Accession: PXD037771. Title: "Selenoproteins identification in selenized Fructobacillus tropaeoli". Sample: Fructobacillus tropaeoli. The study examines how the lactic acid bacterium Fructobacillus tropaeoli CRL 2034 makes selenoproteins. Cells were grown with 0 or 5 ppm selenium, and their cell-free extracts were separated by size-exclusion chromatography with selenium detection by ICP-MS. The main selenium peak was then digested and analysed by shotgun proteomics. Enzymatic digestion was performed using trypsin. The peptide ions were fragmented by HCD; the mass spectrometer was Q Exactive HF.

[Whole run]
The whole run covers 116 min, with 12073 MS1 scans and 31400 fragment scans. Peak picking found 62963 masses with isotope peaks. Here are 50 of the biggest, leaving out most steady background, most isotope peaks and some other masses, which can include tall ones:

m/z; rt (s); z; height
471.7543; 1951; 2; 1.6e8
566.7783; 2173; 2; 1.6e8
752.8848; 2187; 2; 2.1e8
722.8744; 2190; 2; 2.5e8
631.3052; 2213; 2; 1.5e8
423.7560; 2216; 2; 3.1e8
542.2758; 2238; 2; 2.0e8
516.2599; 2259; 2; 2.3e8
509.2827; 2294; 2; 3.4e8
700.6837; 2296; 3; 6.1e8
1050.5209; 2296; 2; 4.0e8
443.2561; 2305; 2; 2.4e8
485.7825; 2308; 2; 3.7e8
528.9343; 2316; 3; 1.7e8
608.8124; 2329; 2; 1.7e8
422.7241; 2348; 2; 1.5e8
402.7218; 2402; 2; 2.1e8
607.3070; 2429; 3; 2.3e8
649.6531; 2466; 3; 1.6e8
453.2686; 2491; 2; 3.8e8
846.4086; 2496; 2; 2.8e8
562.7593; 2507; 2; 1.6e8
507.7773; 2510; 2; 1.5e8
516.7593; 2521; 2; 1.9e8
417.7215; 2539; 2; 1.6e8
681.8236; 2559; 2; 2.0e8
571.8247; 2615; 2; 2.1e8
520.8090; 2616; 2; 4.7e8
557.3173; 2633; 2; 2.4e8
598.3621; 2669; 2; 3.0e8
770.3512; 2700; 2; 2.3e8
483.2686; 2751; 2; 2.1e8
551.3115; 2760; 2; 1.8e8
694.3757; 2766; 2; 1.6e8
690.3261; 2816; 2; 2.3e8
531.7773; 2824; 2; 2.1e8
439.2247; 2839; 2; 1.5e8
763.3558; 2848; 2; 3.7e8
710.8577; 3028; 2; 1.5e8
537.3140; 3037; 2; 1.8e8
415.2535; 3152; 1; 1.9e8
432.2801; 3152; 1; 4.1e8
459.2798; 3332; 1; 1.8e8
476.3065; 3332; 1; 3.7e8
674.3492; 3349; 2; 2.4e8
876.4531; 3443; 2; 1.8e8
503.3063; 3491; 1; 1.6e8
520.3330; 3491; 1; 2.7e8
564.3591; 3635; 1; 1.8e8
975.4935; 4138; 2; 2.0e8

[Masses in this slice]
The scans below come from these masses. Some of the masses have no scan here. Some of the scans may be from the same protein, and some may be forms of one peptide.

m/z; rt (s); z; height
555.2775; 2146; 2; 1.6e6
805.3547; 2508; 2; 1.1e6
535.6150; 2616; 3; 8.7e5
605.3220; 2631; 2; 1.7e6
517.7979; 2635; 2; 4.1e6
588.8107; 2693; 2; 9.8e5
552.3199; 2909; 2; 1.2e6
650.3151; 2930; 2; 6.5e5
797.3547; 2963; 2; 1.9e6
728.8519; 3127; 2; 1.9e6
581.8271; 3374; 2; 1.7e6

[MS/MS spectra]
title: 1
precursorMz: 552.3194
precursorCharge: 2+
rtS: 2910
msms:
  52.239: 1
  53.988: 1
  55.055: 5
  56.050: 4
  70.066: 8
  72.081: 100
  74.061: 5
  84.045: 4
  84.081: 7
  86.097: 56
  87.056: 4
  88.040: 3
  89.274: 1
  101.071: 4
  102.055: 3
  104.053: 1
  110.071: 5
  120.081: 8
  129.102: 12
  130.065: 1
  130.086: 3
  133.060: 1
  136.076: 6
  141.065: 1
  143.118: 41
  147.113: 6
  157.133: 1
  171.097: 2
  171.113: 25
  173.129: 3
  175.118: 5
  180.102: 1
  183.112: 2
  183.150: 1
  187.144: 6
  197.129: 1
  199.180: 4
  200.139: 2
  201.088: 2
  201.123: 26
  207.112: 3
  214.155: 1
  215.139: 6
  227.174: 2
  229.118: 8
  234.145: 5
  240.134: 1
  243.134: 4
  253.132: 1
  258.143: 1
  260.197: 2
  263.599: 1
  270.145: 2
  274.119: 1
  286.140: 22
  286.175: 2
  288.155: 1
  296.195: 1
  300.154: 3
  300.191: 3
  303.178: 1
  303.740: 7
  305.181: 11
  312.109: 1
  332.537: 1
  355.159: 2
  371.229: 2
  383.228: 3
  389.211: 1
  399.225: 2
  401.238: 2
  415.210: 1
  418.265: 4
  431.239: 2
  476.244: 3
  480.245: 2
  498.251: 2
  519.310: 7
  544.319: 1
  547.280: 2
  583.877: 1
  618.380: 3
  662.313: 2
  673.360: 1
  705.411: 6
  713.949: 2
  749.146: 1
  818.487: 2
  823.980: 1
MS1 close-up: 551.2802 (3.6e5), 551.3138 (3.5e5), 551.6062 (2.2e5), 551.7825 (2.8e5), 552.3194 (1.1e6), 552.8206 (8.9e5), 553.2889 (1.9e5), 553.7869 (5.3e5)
Candidate sequences: no reliable match

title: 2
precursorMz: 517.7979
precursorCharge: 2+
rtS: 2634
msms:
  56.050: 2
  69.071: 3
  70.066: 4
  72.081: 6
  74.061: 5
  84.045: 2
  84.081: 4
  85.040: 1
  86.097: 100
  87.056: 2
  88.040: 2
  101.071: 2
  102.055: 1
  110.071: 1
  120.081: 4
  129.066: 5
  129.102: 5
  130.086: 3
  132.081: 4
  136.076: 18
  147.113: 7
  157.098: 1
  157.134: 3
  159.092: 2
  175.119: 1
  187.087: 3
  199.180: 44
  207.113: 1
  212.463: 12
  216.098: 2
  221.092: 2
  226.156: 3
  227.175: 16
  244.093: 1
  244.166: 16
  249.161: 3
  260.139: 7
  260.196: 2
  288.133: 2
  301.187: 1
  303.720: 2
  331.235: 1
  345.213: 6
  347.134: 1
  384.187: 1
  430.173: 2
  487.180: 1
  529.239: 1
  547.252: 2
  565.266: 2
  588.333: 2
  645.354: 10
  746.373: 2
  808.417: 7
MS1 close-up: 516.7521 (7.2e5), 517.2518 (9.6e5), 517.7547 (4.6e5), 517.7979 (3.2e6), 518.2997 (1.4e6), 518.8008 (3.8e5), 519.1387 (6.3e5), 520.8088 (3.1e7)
Candidate sequences:
* ILYGGSVTPK, 99%
From: Triosephosphate isomerase (tpiA, A0ABM9MTM0)
Annotation: 70.07 [P immonium], 72.08 [V immonium], 74.06 [T immonium], 84.08 [K-NH3 immonium], 86.10 [L/I immonium], 129.10 [y1-H2O], 130.09 [y1-NH3], 136.08 [Y immonium], 147.11 [y1], 199.18 [a2], 221.09 [internal YG], 226.16 [y2-H2O], 227.18 [b2], 244.17 [y2], 345.21 [y3], 588.33 [y6], 645.35 [y7], 808.42 [y8]

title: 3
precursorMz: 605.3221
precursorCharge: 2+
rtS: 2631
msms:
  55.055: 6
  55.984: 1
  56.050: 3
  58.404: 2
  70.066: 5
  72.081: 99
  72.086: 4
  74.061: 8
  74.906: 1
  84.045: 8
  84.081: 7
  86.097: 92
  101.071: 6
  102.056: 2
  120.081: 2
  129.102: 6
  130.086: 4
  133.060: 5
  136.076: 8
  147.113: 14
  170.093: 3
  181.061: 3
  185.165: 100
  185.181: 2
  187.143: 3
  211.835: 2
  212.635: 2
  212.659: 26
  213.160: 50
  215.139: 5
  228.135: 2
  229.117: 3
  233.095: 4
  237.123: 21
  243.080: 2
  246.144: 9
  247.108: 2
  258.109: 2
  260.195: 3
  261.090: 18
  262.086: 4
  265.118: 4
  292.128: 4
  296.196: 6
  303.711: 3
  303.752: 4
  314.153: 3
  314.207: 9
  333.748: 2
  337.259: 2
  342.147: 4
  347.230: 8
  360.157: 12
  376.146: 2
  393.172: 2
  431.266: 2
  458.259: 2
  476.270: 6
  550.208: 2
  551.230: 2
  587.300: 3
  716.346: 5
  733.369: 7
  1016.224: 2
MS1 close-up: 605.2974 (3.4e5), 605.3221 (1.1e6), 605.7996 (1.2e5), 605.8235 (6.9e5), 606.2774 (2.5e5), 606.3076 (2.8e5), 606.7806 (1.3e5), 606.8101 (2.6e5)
Candidate sequences:
* VLTYQEESLK, 99%
From: Accessory Sec system protein Asp1 (asp1, A0A3F3H0Q4)
Annotation: 72.08 [V immonium], 74.06 [T immonium], 84.05 [E-H2O immonium], 84.08 [K-NH3 immonium], 86.10 [L/I immonium], 101.07 [Q immonium], 102.06 [E immonium], 129.10 [y1-H2O], 130.09 [y1-NH3], 136.08 [Y immonium], 147.11 [y1], 185.17 [a2], 187.14 [internal LT-CO], 213.16 [b2], 215.14 [internal LT], 237.12 [internal TY-CO], 247.11 [internal TY-H2O], 258.11 [internal QE], 260.20 [y2], 265.12 [internal TY], 292.13 [internal YQ], 296.20 [b3-H2O], 314.21 [b3], 347.23 [y3], 458.26 [y4-H2O], 476.27 [y4], 587.30 [y5-H2O], 716.35 [y6-NH3], 733.37 [y6]

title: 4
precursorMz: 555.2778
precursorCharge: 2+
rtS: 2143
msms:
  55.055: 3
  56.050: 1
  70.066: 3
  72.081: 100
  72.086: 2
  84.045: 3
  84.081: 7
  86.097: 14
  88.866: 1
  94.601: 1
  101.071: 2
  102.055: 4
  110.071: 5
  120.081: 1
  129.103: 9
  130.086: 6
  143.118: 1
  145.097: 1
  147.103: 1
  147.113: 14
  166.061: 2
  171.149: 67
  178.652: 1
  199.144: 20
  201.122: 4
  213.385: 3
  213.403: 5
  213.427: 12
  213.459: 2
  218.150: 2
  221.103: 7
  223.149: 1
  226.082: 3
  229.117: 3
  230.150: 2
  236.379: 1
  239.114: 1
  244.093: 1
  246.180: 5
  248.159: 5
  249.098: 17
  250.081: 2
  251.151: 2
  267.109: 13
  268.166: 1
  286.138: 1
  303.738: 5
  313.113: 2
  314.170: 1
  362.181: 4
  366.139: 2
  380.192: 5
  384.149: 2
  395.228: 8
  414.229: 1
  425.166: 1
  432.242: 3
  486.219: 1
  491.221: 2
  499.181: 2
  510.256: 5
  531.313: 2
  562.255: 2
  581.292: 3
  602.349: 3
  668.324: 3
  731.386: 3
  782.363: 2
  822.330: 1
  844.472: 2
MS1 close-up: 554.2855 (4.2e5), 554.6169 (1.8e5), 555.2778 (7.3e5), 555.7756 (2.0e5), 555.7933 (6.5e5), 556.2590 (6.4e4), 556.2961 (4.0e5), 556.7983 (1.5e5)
Candidate sequences:
* VVENSADFTK, 99%
From: XRE family transcriptional regulator (FTRO_0012280, A0A3F3H0U1)
Annotation: 72.08 [V immonium], 84.05 [E-H2O immonium], 84.08 [K-NH3 immonium], 102.06 [E immonium], 120.08 [F immonium], 129.10 [y1-H2O], 130.09 [y1-NH3], 147.11 [y1], 171.15 [a2], 199.14 [b2], 201.12 [internal VE-CO], 226.08 [internal EN-H2O], 229.12 [internal VE], 230.15 [y2-H2O], 244.09 [internal EN], 248.16 [y2], 395.23 [y3], 510.26 [y4], 581.29 [y5], 668.32 [y6], 782.36 [y7]
Probable second peptide in the scan: EHIEAVGEVK [z=2] - 246.18 [y2], 267.11 [b2], 380.19 [b3], 432.24 [y4], 531.31 [y5], 602.35 [y6], 844.47 [y8]

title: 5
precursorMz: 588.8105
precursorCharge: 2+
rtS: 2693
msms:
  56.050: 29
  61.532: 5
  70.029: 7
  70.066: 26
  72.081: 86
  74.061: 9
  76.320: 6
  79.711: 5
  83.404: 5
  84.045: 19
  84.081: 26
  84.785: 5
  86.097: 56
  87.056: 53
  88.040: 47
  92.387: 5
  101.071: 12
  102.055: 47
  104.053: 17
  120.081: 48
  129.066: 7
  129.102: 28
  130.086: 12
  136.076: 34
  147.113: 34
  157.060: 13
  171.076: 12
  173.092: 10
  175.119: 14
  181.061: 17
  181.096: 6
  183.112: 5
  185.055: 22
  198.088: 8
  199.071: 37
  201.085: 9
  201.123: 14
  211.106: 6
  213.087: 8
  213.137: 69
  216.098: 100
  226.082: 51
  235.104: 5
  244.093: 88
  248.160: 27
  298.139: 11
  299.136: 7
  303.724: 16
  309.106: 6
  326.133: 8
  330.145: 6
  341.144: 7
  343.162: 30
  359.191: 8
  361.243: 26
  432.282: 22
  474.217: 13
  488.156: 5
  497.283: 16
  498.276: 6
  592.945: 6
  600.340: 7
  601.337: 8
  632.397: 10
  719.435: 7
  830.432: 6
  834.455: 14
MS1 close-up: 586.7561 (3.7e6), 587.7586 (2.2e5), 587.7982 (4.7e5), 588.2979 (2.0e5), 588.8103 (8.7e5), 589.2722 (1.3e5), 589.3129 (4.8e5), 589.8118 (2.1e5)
Candidate sequences:
* NEVDSSLALTK, 99%
From: Accessory Sec system protein Asp1 (asp1, A0A3F3H0Q4)
Annotation: 72.08 [V immonium], 74.06 [T immonium], 84.05 [E-H2O immonium], 84.08 [K-NH3 immonium], 86.10 [L/I immonium], 87.06 [a1], 88.04 [D immonium], 102.06 [E immonium], 129.10 [y1-H2O], 130.09 [y1-NH3], 147.11 [y1], 183.11 [internal SL-H2O], 201.12 [internal SL], 216.10 [a2], 226.08 [b2-H2O], 244.09 [b2], 248.16 [y2], 326.13 [b3-NH3], 343.16 [b3], 359.19 [internal SSLA], 361.24 [y3], 432.28 [y4], 632.40 [y6], 719.44 [y7], 834.46 [y8]

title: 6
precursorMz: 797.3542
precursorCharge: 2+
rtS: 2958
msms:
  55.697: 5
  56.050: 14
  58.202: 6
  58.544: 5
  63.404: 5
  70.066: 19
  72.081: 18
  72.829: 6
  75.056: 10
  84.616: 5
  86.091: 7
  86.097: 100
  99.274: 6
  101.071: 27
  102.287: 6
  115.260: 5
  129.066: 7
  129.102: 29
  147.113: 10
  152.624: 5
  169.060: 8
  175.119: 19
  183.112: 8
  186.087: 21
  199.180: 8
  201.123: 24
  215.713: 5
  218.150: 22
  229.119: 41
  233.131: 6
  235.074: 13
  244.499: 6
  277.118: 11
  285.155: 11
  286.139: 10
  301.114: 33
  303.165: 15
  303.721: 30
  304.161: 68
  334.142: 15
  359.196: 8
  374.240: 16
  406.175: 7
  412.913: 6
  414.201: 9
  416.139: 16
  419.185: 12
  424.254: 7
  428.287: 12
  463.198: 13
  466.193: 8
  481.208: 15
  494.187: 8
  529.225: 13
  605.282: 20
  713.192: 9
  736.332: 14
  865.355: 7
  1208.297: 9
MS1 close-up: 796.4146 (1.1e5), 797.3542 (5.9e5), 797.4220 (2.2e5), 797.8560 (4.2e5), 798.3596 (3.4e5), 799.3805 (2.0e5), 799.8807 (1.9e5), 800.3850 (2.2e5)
Candidate sequences:
* LDGQDLSEMSVDER, 99%
From: Fe-S cluster assembly ATPase SufC (SufC) (R53137_KAKDMLNK_01313, A0ABN9YWY1)
Annotation: 72.08 [V immonium], 86.10 [L/I immonium], 101.07 [Q immonium], 175.12 [y1], 201.12 [a2], 229.12 [b2], 286.14 [b3], 301.11 [internal DGQ], 304.16 [y2], 414.20 [b4], 416.14 [internal DGQD], 419.19 [y3], 529.23 [b5], 605.28 [y5], 736.33 [y6]

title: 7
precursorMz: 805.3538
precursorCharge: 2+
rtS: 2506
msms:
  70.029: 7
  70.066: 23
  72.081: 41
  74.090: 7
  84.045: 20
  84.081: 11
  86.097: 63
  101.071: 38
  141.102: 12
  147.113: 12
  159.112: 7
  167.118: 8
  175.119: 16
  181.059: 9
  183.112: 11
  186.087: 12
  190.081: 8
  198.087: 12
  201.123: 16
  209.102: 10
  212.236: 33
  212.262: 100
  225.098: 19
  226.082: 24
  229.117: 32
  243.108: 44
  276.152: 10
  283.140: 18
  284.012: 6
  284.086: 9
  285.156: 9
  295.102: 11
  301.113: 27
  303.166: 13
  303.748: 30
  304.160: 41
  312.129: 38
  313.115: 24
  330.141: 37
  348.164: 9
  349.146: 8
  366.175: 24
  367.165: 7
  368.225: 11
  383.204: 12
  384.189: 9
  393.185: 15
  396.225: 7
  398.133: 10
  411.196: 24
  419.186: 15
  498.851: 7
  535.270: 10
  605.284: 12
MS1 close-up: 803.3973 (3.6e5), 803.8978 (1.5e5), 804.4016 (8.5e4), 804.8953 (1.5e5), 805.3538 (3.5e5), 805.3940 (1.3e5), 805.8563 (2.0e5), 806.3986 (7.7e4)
Against scan 6, the neutral mass is about 16.00 Da heavier. The peaks in common include scan 6's b2, y1, y2, y3 and y5.
Candidate sequences:
* LDGQDLSEM(ox)SVDER, 90%
From: Fe-S cluster assembly ATPase SufC (SufC) (R53137_KAKDMLNK_01313, A0ABN9YWY1)
Annotation: 72.08 [V immonium], 84.05 [E-H2O immonium], 86.10 [L/I immonium], 101.07 [Q immonium], 175.12 [y1], 201.12 [a2], 229.12 [b2], 301.11 [internal DGQ], 304.16 [y2], 419.19 [y3], 605.28 [y5]

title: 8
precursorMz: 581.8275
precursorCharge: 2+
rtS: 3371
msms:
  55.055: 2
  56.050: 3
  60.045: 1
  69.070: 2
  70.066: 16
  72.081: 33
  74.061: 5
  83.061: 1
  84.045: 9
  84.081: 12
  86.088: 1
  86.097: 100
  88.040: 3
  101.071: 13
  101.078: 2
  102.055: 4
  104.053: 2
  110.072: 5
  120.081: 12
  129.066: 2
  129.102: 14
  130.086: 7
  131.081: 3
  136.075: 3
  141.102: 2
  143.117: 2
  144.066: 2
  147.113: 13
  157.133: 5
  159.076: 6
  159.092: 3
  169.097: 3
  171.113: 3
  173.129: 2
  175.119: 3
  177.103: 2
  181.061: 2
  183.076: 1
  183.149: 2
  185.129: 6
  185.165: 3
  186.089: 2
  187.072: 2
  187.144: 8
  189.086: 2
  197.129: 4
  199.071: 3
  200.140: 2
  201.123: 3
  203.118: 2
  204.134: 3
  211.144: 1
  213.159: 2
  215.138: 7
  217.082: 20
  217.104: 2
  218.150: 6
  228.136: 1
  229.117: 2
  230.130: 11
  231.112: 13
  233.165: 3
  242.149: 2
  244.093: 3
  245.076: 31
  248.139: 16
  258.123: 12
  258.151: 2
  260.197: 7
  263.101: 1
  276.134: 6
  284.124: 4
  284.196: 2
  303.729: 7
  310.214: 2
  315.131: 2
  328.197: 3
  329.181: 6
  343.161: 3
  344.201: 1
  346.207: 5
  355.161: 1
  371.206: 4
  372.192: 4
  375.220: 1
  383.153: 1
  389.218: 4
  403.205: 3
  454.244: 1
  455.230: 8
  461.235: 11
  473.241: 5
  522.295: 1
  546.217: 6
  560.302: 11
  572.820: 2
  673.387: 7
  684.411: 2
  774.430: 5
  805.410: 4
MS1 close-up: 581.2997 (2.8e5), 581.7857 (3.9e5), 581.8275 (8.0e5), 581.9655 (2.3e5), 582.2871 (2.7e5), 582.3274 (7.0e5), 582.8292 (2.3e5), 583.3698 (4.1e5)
Candidate sequences:
* QFLTLVDQAK, 99%
From: Triosephosphate isomerase (tpiA, A0ABM9MTM0)
Annotation: 72.08 [V immonium], 74.06 [T immonium], 84.05 [Q-NH3 immonium], 84.08 [K-NH3 immonium], 86.10 [L/I immonium], 88.04 [D immonium], 101.07 [a1], 120.08 [F immonium], 129.10 [y1-H2O], 130.09 [y1-NH3], 147.11 [y1], 185.17 [internal LV-CO], 187.14 [internal LT-CO], 197.13 [internal LT-H2O], 200.14 [y2-H2O], 201.12 [y2-NH3], 213.16 [internal LV], 215.14 [internal LT], 218.15 [y2], 244.09 [internal DQ], 248.14 [a2], 258.12 [b2-H2O], 276.13 [b2], 315.13 [internal DQA], 328.20 [y3-H2O], 329.18 [y3-NH3], 343.16 [internal VDQ], 346.21 [y3], 371.21 [b3-H2O], 372.19 [b3-NH3], 389.22 [b3], 461.24 [y4], 473.24 [b4-NH3], 560.30 [y5], 572.82 [precursor-H2O++], 673.39 [y6], 684.41 [b6-H2O], 774.43 [y7]

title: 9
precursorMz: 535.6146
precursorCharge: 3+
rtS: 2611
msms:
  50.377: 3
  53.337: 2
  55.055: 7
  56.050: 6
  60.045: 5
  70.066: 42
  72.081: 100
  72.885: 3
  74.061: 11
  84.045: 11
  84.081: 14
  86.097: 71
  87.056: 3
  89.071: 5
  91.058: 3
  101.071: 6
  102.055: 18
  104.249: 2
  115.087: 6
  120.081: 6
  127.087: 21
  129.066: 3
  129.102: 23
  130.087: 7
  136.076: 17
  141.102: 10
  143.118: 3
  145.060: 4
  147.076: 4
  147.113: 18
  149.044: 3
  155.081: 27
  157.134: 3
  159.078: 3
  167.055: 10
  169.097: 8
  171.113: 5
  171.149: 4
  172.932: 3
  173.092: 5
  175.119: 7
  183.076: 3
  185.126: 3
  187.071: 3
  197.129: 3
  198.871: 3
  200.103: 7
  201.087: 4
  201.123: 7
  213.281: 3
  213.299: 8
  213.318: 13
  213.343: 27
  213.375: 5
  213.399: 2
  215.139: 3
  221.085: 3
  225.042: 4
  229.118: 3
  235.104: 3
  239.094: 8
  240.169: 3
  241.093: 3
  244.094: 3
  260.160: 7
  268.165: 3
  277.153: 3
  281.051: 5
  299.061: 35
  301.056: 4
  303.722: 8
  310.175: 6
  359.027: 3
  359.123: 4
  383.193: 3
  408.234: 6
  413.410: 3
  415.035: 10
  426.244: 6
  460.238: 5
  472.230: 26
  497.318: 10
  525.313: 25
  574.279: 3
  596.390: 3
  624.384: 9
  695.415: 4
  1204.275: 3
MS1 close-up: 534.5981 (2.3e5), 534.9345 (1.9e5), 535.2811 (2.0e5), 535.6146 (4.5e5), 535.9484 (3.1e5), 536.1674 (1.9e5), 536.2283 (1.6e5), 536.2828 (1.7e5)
Candidate sequences:
* RPATVVAEDENLYK, 90%
From: Thymidine kinase (tdk, A0ABM9MTZ6)
Annotation: 70.07 [P immonium], 72.08 [V immonium], 74.06 [y1++], 84.05 [E-H2O immonium], 84.08 [K-NH3 immonium], 86.10 [L/I immonium], 87.06 [N immonium], 102.06 [E immonium], 129.10 [y1-H2O], 130.09 [y1-NH3], 136.08 [Y immonium], 147.08 [y2-NH3++], 147.11 [y1], 310.18 [y2], 408.23 [b4-H2O], 426.24 [b4], 497.32 [a5], 525.31 [b5], 596.39 [a6], 624.38 [b6], 695.42 [b7]

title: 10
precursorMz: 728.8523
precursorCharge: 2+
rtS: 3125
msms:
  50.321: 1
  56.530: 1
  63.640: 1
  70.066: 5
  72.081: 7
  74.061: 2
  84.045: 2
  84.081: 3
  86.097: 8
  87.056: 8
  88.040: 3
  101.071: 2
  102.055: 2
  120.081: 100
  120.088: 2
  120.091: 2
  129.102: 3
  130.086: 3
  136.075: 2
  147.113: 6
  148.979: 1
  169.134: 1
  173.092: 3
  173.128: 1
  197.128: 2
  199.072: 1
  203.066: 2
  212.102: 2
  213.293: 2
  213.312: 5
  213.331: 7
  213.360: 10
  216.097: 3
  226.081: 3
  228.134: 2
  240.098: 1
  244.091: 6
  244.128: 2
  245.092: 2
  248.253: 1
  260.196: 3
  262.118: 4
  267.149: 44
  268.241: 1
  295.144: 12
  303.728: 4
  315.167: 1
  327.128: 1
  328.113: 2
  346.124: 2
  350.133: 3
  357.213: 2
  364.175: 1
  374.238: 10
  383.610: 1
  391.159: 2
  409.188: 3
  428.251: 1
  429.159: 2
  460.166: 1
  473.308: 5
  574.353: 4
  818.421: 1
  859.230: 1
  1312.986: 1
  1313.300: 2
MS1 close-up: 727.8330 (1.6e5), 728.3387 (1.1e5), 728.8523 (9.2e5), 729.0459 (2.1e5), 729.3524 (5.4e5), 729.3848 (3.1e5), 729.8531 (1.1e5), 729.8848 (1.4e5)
Candidate sequences:
* FFNETDETVNLK, 99%
From: Triosephosphate isomerase (tpiA, A0ABM9MTM0)
Annotation: 72.08 [V immonium], 74.06 [T immonium], 84.05 [E-H2O immonium], 84.08 [K-NH3 immonium], 86.10 [L/I immonium], 87.06 [N immonium], 88.04 [D immonium], 102.06 [E immonium], 120.08 [F immonium], 129.10 [y1-H2O], 130.09 [y1-NH3], 147.11 [y1], 216.10 [internal NE-CO], 226.08 [internal NE-H2O], 228.13 [internal NL], 244.09 [internal NE], 260.20 [y2], 262.12 [internal FN], 267.15 [a2], 295.14 [b2], 315.17 [internal TVN], 328.11 [internal ETD-H2O], 346.12 [internal ETD], 357.21 [y3-NH3], 374.24 [y3], 391.16 [internal FNE], 409.19 [b3], 428.25 [internal TVNL], 460.17 [internal NETD], 473.31 [y4], 574.35 [y5], 818.42 [y7]

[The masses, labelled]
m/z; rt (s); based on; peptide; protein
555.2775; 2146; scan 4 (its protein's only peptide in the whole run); VVENSADFTK; XRE family transcriptional regulator (A0A3F3H0U1) (rests on one peptide)
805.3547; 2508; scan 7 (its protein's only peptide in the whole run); LDGQDLSEM(ox)SVDER; Fe-S cluster assembly ATPase SufC (SufC) (A0ABN9YWY1) (rests on one peptide)
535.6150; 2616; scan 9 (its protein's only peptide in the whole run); RPATVVAEDENLYK; tdk (rests on one peptide)
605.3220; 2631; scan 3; VLTYQEESLK; asp1
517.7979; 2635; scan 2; ILYGGSVTPK; tpiA
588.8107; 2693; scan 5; NEVDSSLALTK; asp1
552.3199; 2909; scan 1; not assigned; -
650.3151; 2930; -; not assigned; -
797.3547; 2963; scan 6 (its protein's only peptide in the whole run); LDGQDLSEMSVDER; Fe-S cluster assembly ATPase SufC (SufC) (A0ABN9YWY1) (rests on one peptide)
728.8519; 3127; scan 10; FFNETDETVNLK; tpiA
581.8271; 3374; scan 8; QFLTLVDQAK; tpiA

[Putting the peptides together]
- Scans 2, 8 and 10: 3 peptides of Triosephosphate isomerase (tpiA, A0ABM9MTM0). These scans cover residues 105-116, 212-221 and 246-255 of its 256 residues.
- Scans 3 and 5: 2 peptides of Accessory Sec system protein Asp1 (asp1, A0A3F3H0Q4). These scans cover residues 17-27 and 147-156 of its 477 residues.